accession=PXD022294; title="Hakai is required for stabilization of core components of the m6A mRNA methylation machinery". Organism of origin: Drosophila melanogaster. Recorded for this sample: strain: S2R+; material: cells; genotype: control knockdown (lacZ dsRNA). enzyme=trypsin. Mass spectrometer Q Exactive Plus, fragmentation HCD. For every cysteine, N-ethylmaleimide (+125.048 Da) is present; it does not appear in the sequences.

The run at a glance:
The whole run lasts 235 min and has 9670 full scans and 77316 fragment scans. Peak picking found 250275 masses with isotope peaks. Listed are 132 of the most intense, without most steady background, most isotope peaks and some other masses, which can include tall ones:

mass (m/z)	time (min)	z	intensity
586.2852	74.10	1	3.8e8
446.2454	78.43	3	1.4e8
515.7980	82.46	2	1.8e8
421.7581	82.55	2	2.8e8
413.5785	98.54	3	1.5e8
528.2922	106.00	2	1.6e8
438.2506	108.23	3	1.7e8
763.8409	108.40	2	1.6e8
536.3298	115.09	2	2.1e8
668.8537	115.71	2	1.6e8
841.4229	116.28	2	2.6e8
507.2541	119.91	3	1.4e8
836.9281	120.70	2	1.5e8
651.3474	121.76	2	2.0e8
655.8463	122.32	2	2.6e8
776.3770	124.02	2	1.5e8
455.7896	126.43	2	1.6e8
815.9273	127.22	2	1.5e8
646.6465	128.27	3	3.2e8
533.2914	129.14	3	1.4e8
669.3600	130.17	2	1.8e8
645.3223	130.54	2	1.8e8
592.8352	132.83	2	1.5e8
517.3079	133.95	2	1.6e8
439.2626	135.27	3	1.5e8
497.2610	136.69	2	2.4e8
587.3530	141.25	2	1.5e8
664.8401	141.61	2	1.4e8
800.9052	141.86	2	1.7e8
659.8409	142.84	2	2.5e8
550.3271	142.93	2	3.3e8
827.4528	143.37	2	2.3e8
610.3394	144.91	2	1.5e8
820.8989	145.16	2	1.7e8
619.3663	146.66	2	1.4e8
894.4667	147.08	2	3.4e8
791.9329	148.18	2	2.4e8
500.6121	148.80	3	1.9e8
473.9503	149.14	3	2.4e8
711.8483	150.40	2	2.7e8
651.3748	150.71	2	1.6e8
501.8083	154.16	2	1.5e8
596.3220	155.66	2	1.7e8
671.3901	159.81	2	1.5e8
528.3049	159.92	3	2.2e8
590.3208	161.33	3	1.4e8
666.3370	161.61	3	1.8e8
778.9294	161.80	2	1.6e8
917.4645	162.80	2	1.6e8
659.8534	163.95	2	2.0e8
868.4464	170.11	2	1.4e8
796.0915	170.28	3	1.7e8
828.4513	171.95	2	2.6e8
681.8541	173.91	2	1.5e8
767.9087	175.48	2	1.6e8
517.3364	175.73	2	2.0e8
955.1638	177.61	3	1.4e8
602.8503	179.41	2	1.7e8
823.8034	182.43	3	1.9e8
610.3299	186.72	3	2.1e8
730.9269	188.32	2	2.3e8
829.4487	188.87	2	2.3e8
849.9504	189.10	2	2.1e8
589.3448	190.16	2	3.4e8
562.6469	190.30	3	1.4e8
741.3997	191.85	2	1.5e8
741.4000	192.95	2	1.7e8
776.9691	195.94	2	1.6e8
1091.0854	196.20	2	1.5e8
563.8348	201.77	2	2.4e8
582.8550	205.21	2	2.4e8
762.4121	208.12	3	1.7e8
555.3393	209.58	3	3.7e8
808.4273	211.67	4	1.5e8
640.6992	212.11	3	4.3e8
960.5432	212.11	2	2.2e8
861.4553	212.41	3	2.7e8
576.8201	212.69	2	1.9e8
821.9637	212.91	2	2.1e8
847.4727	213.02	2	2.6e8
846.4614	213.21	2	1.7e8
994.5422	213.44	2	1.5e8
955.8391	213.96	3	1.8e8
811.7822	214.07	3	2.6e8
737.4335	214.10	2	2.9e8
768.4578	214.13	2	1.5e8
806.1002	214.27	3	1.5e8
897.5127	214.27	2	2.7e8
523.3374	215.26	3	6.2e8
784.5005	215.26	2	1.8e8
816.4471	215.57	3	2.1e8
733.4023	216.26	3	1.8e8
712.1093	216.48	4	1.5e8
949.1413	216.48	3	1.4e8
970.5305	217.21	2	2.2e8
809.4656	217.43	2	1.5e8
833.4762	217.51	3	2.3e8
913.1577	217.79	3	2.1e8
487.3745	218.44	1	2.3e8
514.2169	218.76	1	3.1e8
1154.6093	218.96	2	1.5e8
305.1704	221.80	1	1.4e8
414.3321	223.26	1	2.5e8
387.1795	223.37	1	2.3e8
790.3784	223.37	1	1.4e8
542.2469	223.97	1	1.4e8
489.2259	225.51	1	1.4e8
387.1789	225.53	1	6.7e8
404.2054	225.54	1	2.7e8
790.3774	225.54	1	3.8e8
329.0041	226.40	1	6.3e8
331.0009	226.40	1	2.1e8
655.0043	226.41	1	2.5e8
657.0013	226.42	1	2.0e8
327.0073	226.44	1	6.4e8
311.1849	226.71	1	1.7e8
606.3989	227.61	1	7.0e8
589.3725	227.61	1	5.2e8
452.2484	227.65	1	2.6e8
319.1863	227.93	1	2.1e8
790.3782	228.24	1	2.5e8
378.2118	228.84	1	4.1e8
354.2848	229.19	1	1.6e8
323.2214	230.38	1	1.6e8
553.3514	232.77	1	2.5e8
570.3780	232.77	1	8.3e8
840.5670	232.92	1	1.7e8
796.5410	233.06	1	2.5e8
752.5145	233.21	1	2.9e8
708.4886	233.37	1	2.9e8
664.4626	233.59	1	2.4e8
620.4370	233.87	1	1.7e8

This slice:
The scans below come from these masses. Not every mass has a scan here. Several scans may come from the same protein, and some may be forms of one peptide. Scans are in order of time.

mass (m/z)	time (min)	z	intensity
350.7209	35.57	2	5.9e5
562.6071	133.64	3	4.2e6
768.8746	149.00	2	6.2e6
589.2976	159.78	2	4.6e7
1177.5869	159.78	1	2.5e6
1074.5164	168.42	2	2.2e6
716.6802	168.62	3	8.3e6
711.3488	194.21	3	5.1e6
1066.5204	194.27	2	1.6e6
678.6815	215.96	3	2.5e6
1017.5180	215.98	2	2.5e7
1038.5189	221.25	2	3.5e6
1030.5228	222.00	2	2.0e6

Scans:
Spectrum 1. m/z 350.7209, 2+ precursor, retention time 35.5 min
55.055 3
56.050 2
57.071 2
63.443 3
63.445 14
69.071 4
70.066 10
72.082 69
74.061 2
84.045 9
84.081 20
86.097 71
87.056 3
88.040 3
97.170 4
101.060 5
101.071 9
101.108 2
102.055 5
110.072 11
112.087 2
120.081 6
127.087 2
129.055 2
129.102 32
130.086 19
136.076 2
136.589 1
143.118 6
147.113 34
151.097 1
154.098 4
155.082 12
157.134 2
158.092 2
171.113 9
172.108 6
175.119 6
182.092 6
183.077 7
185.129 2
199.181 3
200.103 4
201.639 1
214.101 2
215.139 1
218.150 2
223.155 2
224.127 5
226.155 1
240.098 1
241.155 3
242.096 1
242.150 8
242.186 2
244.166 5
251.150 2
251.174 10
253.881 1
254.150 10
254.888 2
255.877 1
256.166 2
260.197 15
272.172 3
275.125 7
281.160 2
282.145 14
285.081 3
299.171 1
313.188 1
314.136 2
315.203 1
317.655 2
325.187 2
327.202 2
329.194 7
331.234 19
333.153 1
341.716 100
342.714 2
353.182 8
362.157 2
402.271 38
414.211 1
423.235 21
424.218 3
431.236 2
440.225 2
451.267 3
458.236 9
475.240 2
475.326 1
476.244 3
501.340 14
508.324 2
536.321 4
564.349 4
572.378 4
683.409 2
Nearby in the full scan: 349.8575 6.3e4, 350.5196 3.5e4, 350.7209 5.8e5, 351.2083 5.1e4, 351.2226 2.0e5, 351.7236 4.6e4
Best match: QAVAALK
Confidence in the match: almost certain
Protein: Ubiquitin carboxyl-terminal hydrolase (Usp5, Q9VZU7)
Interpreted peaks: 147.113 = y1, 260.197 = y2, 331.234 = y3, 402.271 = y4, 201.639 = y4^2, 501.340 = y5, 251.174 = y5^2, 572.378 = y6, 200.103 = b2, 299.171 = b3, 129.102 = y1-H2O, 130.086 = y1-NH3, 242.186 = y2-H2O, 182.092 = b2-H2O, 183.077 = b2-NH3, 281.160 = b3-H2O, 282.145 = b3-NH3, 353.182 = b4-NH3, 423.235 = b5-H2O, 424.218 = b5-NH3, 536.321 = b6-H2O, 101.071 = a1, 172.108 = a2, 341.716 = prec-H2O^2, 143.118 = int(AV-CO), 157.134 = int(AL-CO), 171.113 = int(AV), 185.129 = int(AL), 242.150 = int(AVA), 256.166 = int(AAL), 313.188 = int(AVAA), 72.082 = imm V, 84.045 = imm Q-NH3, 84.081 = imm K-NH3, 86.097 = imm L/I, 101.108 = imm K
Probably mixed in: HHSLIEGPR/3 at m/z 349.19, with 175.119 = y1, 272.172 = y2, 275.125 = b2, 329.194 = y3, 362.157 = b3, 458.236 = y4, 475.240 = b4

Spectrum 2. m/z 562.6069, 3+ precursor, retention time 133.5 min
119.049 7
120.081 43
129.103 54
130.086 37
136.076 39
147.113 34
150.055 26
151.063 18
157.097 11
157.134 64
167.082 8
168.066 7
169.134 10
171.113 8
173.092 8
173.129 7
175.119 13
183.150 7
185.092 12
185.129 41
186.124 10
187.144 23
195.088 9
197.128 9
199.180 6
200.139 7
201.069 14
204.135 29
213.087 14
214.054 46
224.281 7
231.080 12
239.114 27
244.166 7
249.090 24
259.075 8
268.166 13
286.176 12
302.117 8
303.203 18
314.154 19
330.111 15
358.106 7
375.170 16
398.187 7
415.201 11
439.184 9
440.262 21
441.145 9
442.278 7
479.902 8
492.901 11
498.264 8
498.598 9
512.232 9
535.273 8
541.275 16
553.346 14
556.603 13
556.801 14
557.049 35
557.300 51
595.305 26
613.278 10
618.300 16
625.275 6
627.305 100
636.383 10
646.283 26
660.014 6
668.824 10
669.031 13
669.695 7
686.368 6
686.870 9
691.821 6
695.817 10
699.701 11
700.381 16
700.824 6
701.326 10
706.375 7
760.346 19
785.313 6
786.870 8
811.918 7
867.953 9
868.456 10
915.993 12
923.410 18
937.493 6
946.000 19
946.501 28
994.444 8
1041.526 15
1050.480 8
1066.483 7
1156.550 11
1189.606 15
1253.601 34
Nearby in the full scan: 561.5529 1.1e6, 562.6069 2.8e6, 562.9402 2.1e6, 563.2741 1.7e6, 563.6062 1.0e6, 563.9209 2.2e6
Best match: LATM(ox)PDCLM(ox)IHVGK
Confidence in the match: almost certain
Protein: Ubiquitin carboxyl-terminal hydrolase (Usp5, Q9VZU7)
Interpreted peaks: 147.113 = y1, 204.135 = y2, 303.203 = y3, 440.262 = y4, 553.346 = y5, 700.381 = y6, 1041.526 = y8, 1156.550 = y9, 1253.601 = y10, 627.305 = y10^2, 700.824 = y11^2, 786.870 = y13^2, 185.129 = b2, 286.176 = b3, 129.103 = y1-H2O, 130.086 = y1-NH3, 186.124 = y2-H2O, 636.383 = y6-CH4SO, 1189.606 = y10-CH4SO, 595.305 = y10-CH4SO^2, 618.300 = y10-H2O^2, 668.824 = y11-CH4SO^2, 691.821 = y11-H2O^2, 268.166 = b3-H2O, 415.201 = b4-H2O, 157.134 = a2, 541.275 = prec-CH4SO^3, 556.603 = prec-H2O^3, 398.187 = int(M(ox)IH), 441.145 = int(PDC), 701.326 = y11^2 isotope

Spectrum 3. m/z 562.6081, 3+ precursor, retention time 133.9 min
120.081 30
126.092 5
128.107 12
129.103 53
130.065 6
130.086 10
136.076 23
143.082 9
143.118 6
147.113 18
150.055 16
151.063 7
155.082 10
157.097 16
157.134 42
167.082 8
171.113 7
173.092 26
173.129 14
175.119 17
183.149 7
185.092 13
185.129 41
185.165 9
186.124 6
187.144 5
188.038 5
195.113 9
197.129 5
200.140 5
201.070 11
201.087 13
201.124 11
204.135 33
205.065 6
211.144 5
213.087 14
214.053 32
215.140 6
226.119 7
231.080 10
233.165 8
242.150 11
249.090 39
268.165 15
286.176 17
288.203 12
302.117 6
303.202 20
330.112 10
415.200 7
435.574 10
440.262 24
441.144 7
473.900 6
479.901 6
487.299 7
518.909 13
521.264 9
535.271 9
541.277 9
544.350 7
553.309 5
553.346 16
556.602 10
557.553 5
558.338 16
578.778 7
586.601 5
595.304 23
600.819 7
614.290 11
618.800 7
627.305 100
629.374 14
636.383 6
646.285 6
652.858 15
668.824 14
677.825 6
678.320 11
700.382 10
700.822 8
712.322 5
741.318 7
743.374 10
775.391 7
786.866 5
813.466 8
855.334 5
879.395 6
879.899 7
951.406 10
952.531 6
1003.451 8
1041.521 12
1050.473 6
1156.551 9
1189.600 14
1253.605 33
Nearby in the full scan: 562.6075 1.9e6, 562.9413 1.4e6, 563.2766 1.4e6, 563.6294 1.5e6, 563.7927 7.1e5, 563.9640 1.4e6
Same precursor as scan 2 and at about the same time. Shared peaks include scan 2's y5, y6, y8, y9, y10, y10^2, y11^2 and y13^2.
Best match: LATM(ox)PDCLM(ox)IHVGK
Confidence in the match: almost certain
Protein: Ubiquitin carboxyl-terminal hydrolase (Usp5, Q9VZU7)
Interpreted peaks: 147.113 = y1, 204.135 = y2, 303.202 = y3, 440.262 = y4, 553.346 = y5, 700.382 = y6, 813.466 = y7, 1041.521 = y8, 521.264 = y8^2, 1156.551 = y9, 578.778 = y9^2, 1253.605 = y10, 627.305 = y10^2, 700.822 = y11^2, 786.866 = y13^2, 185.129 = b2, 286.176 = b3, 129.103 = y1-H2O, 130.086 = y1-NH3, 186.124 = y2-H2O, 636.383 = y6-CH4SO, 1189.600 = y10-CH4SO, 595.304 = y10-CH4SO^2, 668.824 = y11-CH4SO^2, 268.165 = b3-H2O, 415.200 = b4-H2O, 855.334 = b7-H2O, 157.134 = a2, 541.277 = prec-CH4SO^3, 556.602 = prec-H2O^3, 441.144 = int(PDC)

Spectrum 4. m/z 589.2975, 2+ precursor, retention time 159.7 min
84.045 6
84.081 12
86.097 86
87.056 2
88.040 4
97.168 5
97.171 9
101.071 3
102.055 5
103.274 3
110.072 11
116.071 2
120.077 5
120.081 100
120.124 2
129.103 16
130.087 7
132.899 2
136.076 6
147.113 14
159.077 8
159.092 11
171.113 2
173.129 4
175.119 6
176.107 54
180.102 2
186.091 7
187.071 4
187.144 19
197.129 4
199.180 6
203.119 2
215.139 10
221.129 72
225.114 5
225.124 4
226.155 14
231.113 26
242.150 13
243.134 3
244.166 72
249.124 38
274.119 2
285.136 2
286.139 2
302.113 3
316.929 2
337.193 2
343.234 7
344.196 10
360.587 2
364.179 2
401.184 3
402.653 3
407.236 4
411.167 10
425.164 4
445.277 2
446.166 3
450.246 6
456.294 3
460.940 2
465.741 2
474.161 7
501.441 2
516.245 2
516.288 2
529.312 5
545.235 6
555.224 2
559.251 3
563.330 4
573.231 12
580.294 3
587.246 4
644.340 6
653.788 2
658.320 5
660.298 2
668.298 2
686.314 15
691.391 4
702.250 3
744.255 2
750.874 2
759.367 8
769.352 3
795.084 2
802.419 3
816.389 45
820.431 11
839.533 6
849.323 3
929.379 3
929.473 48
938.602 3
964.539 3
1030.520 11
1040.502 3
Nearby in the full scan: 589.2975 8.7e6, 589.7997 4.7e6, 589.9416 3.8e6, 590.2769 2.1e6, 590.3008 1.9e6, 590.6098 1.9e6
Best match: FTLGDDWVPK
Confidence in the match: almost certain
Protein: Ubiquitin carboxyl-terminal hydrolase (Usp5, Q9VZU7)
Interpreted peaks: 147.113 = y1, 244.166 = y2, 343.234 = y3, 529.312 = y4, 644.340 = y5, 759.367 = y6, 816.389 = y7, 929.473 = y8, 1030.520 = y9, 249.124 = b2, 129.103 = y1-H2O, 130.087 = y1-NH3, 226.155 = y2-H2O, 231.113 = b2-H2O, 344.196 = b3-H2O, 516.245 = b5-H2O, 221.129 = a2, 580.294 = prec-H2O^2, 171.113 = int(LG), 187.144 = int(TL-CO), 197.129 = int(VP), 215.139 = int(TL), 274.119 = int(DW-CO), 286.139 = int(LGD), 302.113 = int(DW), 401.184 = int(DWV), 474.161 = int(GDDW), 84.081 = imm K-NH3, 86.097 = imm L/I, 88.040 = imm D, 120.081 = imm F, 159.092 = imm W

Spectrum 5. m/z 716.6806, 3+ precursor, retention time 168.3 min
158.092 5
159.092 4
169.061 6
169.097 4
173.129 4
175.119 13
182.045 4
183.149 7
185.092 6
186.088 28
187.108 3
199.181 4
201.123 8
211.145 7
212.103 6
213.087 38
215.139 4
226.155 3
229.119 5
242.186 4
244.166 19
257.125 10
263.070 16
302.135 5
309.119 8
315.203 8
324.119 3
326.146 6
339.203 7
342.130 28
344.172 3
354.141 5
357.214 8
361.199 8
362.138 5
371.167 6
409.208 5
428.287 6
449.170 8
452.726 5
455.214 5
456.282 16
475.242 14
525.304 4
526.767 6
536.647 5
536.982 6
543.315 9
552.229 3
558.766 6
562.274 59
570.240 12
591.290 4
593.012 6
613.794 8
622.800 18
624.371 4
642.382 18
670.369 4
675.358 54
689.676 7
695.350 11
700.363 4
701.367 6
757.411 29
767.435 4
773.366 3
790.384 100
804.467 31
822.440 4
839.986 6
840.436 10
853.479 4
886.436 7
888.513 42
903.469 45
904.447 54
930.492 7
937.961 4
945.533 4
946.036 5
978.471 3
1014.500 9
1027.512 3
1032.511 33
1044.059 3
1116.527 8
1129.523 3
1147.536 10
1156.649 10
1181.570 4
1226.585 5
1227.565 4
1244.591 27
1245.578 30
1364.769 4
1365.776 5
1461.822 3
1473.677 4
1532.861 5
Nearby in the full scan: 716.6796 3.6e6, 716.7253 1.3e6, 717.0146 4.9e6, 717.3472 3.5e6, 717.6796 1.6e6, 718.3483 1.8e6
Best match: KLDVSVDM(ox)PDELDLSNWR
Confidence in the match: almost certain
Protein: Ubiquitin carboxyl-terminal hydrolase (Usp5, Q9VZU7)
Interpreted peaks: 175.119 = y1, 361.199 = y2, 475.242 = y3, 562.274 = y4, 675.358 = y5, 790.384 = y6, 903.469 = y7, 1032.511 = y8, 1147.536 = y9, 1244.591 = y10, 622.800 = y10^2, 242.186 = b2, 357.214 = b3, 456.282 = b4, 543.315 = b5, 642.382 = b6, 757.411 = b7, 904.447 = b8, 452.726 = b8^2, 1116.527 = b10, 558.766 = b10^2, 1245.578 = b11, 1473.677 = b13, 158.092 = y1-NH3, 344.172 = y2-NH3, 1014.500 = y8-H2O, 1129.523 = y9-H2O, 1226.585 = y10-H2O, 613.794 = y10-H2O^2, 339.203 = b3-H2O, 525.304 = b5-H2O, 624.371 = b6-H2O, 886.436 = b8-H2O, 1181.570 = b11-CH4SO, 1227.565 = b11-H2O, 428.287 = a4, 695.350 = prec-CH4SO^3, 169.097 = int(VS-H2O), 173.129 = int(LS-CO), 185.092 = int(PD-CO), 187.108 = int(VS), 201.123 = int(LS), 213.087 = int(PD), 229.119 = int(LD), 263.070 = int(DM(ox)), 302.135 = int(DVS), 324.119 = int(PDE-H2O), 342.130 = int(PDE), 362.138 = int(VDM(ox)), 449.170 = int(SVDM(ox)), 455.214 = int(PDEL), 570.240 = int(PDELD), 159.092 = imm W

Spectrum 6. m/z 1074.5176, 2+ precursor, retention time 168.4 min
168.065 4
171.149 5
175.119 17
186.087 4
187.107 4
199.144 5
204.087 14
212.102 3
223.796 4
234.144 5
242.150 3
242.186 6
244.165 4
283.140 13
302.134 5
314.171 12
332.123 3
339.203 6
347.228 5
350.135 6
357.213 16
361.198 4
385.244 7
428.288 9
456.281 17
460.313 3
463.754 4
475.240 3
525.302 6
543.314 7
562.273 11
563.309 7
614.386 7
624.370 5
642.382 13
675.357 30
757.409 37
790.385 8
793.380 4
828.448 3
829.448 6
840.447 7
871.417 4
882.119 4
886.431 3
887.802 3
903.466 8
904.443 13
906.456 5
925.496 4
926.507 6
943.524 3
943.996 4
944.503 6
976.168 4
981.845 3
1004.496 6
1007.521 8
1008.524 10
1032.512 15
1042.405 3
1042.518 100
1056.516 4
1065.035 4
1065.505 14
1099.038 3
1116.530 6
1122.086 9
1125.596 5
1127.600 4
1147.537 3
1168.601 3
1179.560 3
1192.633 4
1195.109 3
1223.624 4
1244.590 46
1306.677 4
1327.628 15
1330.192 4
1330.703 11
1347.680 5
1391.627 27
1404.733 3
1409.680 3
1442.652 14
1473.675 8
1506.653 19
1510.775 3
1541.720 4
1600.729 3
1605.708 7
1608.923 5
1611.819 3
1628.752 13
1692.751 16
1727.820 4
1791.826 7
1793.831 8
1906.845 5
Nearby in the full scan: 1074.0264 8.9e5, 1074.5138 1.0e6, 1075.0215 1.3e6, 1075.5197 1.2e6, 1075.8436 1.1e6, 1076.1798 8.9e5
Same neutral mass as scan 5, in a different charge state and at about the same time. Shared peaks include scan 5's y3, y4, y5, y6, y7, y8, y9 and y10.
Best match: KLDVSVDM(ox)PDELDLSNWR
Confidence in the match: almost certain
Protein: Ubiquitin carboxyl-terminal hydrolase (Usp5, Q9VZU7)
Interpreted peaks: 175.119 = y1, 361.198 = y2, 475.240 = y3, 562.273 = y4, 675.357 = y5, 790.385 = y6, 903.466 = y7, 1032.512 = y8, 1147.537 = y9, 1244.590 = y10, 1391.627 = y11, 1506.653 = y12, 1605.708 = y13, 1692.751 = y14, 1791.826 = y15, 1906.845 = y16, 242.186 = b2, 357.213 = b3, 456.281 = b4, 543.314 = b5, 642.382 = b6, 757.409 = b7, 904.443 = b8, 1116.530 = b10, 1473.675 = b13, 1327.628 = y11-CH4SO, 1442.652 = y12-CH4SO, 1541.720 = y13-CH4SO, 1628.752 = y14-CH4SO, 1727.820 = y15-CH4SO, 339.203 = b3-H2O, 525.302 = b5-H2O, 624.370 = b6-H2O, 840.447 = b8-CH4SO, 886.431 = b8-H2O, 1409.680 = b13-CH4SO, 428.288 = a4, 614.386 = a6, 1042.518 = prec-CH4SO^2, 1065.505 = prec-H2O^2, 187.107 = int(VS), 302.134 = int(DVS)

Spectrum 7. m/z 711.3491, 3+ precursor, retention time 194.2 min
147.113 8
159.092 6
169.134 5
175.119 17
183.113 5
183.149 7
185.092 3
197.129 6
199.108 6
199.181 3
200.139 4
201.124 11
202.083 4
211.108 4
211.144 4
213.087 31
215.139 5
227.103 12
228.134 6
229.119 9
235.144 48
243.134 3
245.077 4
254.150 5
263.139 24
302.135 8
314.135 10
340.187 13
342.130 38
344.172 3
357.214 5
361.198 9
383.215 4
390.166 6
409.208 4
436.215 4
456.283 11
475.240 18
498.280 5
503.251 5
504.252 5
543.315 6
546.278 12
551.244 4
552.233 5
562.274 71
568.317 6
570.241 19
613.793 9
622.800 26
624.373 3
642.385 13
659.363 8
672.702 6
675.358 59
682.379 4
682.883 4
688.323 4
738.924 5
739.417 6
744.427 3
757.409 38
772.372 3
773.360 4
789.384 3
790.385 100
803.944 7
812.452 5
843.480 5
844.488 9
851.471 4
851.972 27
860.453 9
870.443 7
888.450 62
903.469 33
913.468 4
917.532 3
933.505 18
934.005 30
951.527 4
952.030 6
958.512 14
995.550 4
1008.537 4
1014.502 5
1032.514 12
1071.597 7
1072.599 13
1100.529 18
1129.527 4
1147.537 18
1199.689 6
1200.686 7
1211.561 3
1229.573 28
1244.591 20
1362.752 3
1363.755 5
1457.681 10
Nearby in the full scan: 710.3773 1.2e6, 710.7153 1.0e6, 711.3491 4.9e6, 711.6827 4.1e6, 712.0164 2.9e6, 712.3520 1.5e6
Against scan 5, this peptide measures about 15.99 Da lighter. Shared peaks include that scan's y4, y5, y6, y7, y8, y9, y10 and y10^2. Moved by the same mass: that scan's b8 to 888.450, b10 to 1100.529, b11 to 1229.573, b13 to 1457.681.
Best match: KLDVSVDMPDELDLSNWR
Confidence in the match: almost certain
Protein: Ubiquitin carboxyl-terminal hydrolase (Usp5, Q9VZU7)
Interpreted peaks: 175.119 = y1, 361.198 = y2, 475.240 = y3, 562.274 = y4, 675.358 = y5, 790.385 = y6, 903.469 = y7, 1032.514 = y8, 1147.537 = y9, 1244.591 = y10, 622.800 = y10^2, 688.323 = y11^2, 357.214 = b3, 456.283 = b4, 543.315 = b5, 642.385 = b6, 757.409 = b7, 888.450 = b8, 1100.529 = b10, 1229.573 = b11, 1457.681 = b13, 344.172 = y2-NH3, 772.372 = y6-H2O, 773.360 = y6-NH3, 1014.502 = y8-H2O, 1129.527 = y9-H2O, 613.793 = y10-H2O^2, 340.187 = b3-NH3, 624.373 = b6-H2O, 870.443 = b8-H2O, 436.215 = b8-NH3^2, 1211.561 = b11-H2O, 860.453 = a8, 183.113 = int(LS-H2O), 185.092 = int(PD-CO), 201.124 = int(LS), 202.083 = int(SN), 213.087 = int(PD), 215.139 = int(EL-CO), 229.119 = int(LD), 243.134 = int(EL), 245.077 = int(DE), 302.135 = int(DVS), 342.130 = int(PDE), 570.241 = int(PDELD), 159.092 = imm W

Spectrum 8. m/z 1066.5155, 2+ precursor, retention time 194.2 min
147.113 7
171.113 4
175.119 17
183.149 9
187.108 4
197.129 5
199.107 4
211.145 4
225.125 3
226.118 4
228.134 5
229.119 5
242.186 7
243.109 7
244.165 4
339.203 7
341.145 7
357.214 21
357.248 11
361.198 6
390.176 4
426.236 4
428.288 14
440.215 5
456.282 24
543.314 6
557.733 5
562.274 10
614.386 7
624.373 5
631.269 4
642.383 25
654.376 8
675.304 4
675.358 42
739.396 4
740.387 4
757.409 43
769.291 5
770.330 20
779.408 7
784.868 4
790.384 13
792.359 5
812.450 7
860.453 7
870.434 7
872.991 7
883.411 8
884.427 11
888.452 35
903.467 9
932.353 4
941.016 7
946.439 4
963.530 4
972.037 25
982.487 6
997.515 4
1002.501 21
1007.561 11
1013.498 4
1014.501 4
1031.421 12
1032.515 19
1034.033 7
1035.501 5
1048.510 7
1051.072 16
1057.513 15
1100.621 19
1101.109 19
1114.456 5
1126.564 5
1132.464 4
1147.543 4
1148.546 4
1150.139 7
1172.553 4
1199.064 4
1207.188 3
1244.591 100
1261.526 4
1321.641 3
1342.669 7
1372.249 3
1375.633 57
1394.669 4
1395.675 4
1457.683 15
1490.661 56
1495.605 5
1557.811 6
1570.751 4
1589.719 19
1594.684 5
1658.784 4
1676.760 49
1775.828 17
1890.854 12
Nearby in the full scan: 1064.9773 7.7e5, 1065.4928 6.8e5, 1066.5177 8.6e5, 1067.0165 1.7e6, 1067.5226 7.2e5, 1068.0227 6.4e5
The same neutral mass as scan 7, in a different charge state and at about the same time. The peaks in common include scan 7's y2, y4, y5, y6, y7, y8, y9 and y10.
Best match: KLDVSVDMPDELDLSNWR
Confidence in the match: almost certain
Protein: Ubiquitin carboxyl-terminal hydrolase (Usp5, Q9VZU7)
Interpreted peaks: 175.119 = y1, 361.198 = y2, 562.274 = y4, 675.358 = y5, 790.384 = y6, 903.467 = y7, 1032.515 = y8, 1147.543 = y9, 1244.591 = y10, 1375.633 = y11, 1490.661 = y12, 1589.719 = y13, 1676.760 = y14, 1775.828 = y15, 1890.854 = y16, 242.186 = b2, 357.214 = b3, 456.282 = b4, 543.314 = b5, 642.383 = b6, 757.409 = b7, 888.452 = b8, 1342.669 = b12, 1457.683 = b13, 1014.501 = y8-H2O, 339.203 = b3-H2O, 624.373 = b6-H2O, 739.396 = b7-H2O, 740.387 = b7-NH3, 870.434 = b8-H2O, 428.288 = a4, 614.386 = a6, 860.453 = a8, 1057.513 = prec-H2O^2, 187.108 = int(VS), 229.119 = int(LD), 1148.546 = y9 isotope

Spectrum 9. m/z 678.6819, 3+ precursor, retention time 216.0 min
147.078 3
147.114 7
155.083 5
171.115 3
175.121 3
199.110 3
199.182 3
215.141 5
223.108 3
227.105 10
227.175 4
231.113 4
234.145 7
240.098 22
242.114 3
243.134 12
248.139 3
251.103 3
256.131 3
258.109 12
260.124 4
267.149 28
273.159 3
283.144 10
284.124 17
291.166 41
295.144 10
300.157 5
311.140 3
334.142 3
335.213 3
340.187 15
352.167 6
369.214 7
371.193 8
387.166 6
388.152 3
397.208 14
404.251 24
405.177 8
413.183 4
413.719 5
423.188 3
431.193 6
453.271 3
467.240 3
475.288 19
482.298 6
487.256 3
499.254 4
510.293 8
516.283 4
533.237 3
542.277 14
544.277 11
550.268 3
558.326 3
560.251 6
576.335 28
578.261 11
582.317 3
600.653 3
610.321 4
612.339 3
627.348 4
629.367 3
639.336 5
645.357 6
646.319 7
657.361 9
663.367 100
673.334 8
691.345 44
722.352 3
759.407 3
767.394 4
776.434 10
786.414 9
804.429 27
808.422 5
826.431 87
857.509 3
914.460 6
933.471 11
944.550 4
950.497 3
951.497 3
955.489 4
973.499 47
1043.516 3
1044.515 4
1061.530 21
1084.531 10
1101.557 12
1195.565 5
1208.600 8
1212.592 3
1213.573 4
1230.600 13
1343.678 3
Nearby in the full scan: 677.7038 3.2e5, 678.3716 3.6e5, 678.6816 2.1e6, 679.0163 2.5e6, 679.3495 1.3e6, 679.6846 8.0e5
Best match: FFGPELIEQFYSTAIGSK
Confidence in the match: almost certain
Protein: Ubiquitin carboxyl-terminal hydrolase (Usp5, Q9VZU7)
Interpreted peaks: 147.114 = y1, 234.145 = y2, 291.166 = y3, 404.251 = y4, 475.288 = y5, 576.335 = y6, 663.367 = y7, 826.431 = y8, 413.719 = y8^2, 973.499 = y9, 487.256 = y9^2, 1101.557 = y10, 1230.600 = y11, 1343.678 = y12, 295.144 = b2, 352.167 = b3, 578.261 = b5, 691.345 = b6, 804.429 = b7, 933.471 = b8, 1061.530 = b9, 1208.600 = b10, 273.159 = y3-H2O, 558.326 = y6-H2O, 645.357 = y7-H2O, 808.422 = y8-H2O, 955.489 = y9-H2O, 1084.531 = y10-NH3, 542.277 = y10-H2O^2, 1212.592 = y11-H2O, 1213.573 = y11-NH3, 560.251 = b5-H2O, 673.334 = b6-H2O, 786.414 = b7-H2O, 1043.516 = b9-H2O, 267.149 = a2, 550.268 = a5, 776.434 = a7, 155.083 = int(GP), 171.115 = int(IG), 199.110 = int(PE-CO), 199.182 = int(LI-CO), 215.141 = int(EL-CO), 223.108 = int(YS-CO), 227.105 = int(PE), 227.175 = int(LI), 240.098 = int(EQ-H2O), 242.114 = int(STA-H2O), 243.134 = int(EL), 251.103 = int(YS), 258.109 = int(EQ), 260.124 = int(STA), 283.144 = int(FY-CO), 284.124 = int(GPE), 311.140 = int(FY), 340.187 = int(PEL), 371.193 = int(IEQ), 387.166 = int(EQF-H2O), 397.208 = int(GPEL), 405.177 = int(EQF), 423.188 = int(YSTA), 431.193 = int(FGPE), 453.271 = int(PELI), 582.317 = int(PELIE), 1044.515 = b9-H2O isotope

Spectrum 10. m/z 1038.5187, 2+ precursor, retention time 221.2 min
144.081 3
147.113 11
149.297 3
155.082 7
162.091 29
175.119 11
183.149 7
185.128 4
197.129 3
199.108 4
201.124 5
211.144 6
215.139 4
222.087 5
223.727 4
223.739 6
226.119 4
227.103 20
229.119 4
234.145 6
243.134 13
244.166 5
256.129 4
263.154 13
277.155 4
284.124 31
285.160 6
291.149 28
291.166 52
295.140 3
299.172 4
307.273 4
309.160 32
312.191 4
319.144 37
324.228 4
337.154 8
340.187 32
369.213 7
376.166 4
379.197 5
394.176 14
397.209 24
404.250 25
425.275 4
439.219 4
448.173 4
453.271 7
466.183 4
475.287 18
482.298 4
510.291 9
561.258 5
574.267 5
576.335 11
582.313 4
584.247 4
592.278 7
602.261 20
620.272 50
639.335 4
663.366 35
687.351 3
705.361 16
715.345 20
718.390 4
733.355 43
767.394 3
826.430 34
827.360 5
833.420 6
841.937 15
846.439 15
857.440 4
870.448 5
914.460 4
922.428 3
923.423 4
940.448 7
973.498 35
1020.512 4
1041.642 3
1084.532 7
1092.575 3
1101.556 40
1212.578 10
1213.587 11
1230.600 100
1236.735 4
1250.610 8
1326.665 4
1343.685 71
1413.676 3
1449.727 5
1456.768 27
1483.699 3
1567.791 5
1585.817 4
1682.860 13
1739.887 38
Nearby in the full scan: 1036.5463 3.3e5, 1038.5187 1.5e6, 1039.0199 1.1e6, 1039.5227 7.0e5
Compared with scan 9, this peptide measures about 42.00 Da heavier. Recurring here: scan 9's y5, y6, y7, y8, y9, y10, y11 and y12. Moved by the same mass: scan 9's b3 to 394.176, b5 to 620.272, b6 to 733.355, b7 to 846.439, b10 to 1250.610.
Best match: (ac)-FFGPELIEQFYSTAIGSK
Confidence in the match: about even
Protein: Ubiquitin carboxyl-terminal hydrolase (Usp5, Q9VZU7), if the peptide is right
Interpreted peaks: 147.113 = y1, 234.145 = y2, 291.166 = y3, 404.250 = y4, 475.287 = y5, 576.335 = y6, 663.366 = y7, 826.430 = y8, 973.498 = y9, 1101.556 = y10, 1230.600 = y11, 1343.685 = y12, 1456.768 = y13, 1585.817 = y14, 1682.860 = y15, 841.937 = y15^2, 1739.887 = y16, 870.448 = y16^2, 337.154 = b2, 394.176 = b3, 620.272 = b5, 733.355 = b6, 846.439 = b7, 1250.610 = b10, 1413.676 = b11, 1084.532 = y10-NH3, 1326.665 = y12-NH3, 1567.791 = y14-H2O, 833.420 = y15-NH3^2, 319.144 = b2-H2O, 376.166 = b3-H2O, 602.261 = b5-H2O, 715.345 = b6-H2O, 162.091 = a1, 309.160 = a2, 592.278 = a5, 705.361 = a6, 155.082 = int(GP), 185.128 = int(AI), 199.108 = int(PE-CO), 215.139 = int(EL-CO), 227.103 = int(PE), 243.134 = int(EL), 284.124 = int(GPE), 340.187 = int(PEL), 397.209 = int(GPEL), 453.271 = int(PELI), 582.313 = int(PELIE)

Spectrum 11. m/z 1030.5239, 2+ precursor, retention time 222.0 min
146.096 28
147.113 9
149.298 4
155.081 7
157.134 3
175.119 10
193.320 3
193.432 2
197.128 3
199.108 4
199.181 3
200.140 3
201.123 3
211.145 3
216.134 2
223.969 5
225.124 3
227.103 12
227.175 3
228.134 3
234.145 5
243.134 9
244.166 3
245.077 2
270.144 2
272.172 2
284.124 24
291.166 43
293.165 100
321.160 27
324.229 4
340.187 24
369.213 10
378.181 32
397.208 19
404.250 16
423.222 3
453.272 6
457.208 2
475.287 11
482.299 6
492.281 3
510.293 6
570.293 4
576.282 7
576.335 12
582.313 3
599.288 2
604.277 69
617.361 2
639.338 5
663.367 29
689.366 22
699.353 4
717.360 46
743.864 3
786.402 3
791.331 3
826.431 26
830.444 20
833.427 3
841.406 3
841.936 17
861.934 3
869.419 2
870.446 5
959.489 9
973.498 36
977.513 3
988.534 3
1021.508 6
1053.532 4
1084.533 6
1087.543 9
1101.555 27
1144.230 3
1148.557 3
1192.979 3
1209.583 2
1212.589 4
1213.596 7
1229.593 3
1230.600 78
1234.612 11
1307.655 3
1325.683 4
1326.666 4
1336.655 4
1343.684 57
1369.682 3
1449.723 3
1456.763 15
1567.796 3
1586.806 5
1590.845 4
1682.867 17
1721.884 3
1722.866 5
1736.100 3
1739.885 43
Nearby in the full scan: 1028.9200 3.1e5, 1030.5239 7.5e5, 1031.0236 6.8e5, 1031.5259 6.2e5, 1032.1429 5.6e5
Relative to scan 9, this peptide measures about 26.01 Da heavier. The peaks in common include that scan's y5, y6, y7, y8, y9, y10, y11 and y12. Shifted by that mass: that scan's b2 to 321.160, b3 to 378.181, b5 to 604.277, b6 to 717.360, b7 to 830.444.
Best match: (+26)-FFGPELIEQFYSTAIGSK
Confidence in the match: highly likely
Protein: Ubiquitin carboxyl-terminal hydrolase (Usp5, Q9VZU7)
Interpreted peaks: 147.113 = y1, 234.145 = y2, 291.166 = y3, 404.250 = y4, 475.287 = y5, 576.335 = y6, 663.367 = y7, 826.431 = y8, 973.498 = y9, 1101.555 = y10, 1230.600 = y11, 1343.684 = y12, 1456.763 = y13, 1682.867 = y15, 841.936 = y15^2, 1739.885 = y16, 870.446 = y16^2, 321.160 = b2, 378.181 = b3, 604.277 = b5, 717.360 = b6, 830.444 = b7, 959.489 = b8, 1087.543 = b9, 1234.612 = b10, 216.134 = y2-H2O, 1084.533 = y10-NH3, 1212.589 = y11-H2O, 1325.683 = y12-H2O, 1326.666 = y12-NH3, 1567.796 = y14-H2O, 833.427 = y15-NH3^2, 1721.884 = y16-H2O, 1722.866 = y16-NH3, 861.934 = y16-NH3^2, 699.353 = b6-H2O, 146.096 = a1, 293.165 = a2, 576.282 = a5, 689.366 = a6, 1021.508 = prec-H2O^2, 155.081 = int(GP), 199.108 = int(PE-CO), 199.181 = int(LI-CO), 225.124 = int(EL-H2O), 227.103 = int(PE), 227.175 = int(LI), 243.134 = int(EL), 284.124 = int(GPE), 340.187 = int(PEL), 397.208 = int(GPEL), 453.272 = int(PELI), 582.313 = int(PELIE), 1213.596 = y11-H2O isotope

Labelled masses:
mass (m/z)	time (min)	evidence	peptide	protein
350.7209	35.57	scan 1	QAVAALK	Usp5
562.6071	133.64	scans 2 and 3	LATM(ox)PDCLM(ox)IHVGK	Usp5
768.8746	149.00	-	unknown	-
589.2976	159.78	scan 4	FTLGDDWVPK	Usp5
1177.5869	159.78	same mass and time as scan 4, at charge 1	FTLGDDWVPK	Usp5
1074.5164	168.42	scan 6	KLDVSVDM(ox)PDELDLSNWR	Usp5
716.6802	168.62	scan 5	KLDVSVDM(ox)PDELDLSNWR	Usp5
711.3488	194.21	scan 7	KLDVSVDMPDELDLSNWR	Usp5
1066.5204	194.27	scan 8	KLDVSVDMPDELDLSNWR	Usp5
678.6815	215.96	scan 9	FFGPELIEQFYSTAIGSK	Usp5
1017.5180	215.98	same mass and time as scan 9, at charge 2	FFGPELIEQFYSTAIGSK	Usp5
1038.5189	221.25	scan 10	(ac)-FFGPELIEQFYSTAIGSK (uncertain)	Usp5, if the peptide is right
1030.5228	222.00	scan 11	(+26)-FFGPELIEQFYSTAIGSK	Usp5

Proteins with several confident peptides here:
- Scans 1, 2, 3, 4, 5, 6, 7, 8, 9 and 11: 5 peptides of Ubiquitin carboxyl-terminal hydrolase (Usp5, Q9VZU7). These scans cover residues 538-555, 564-605 and 713-719 of its 827 residues. Scan 10 may belong here too.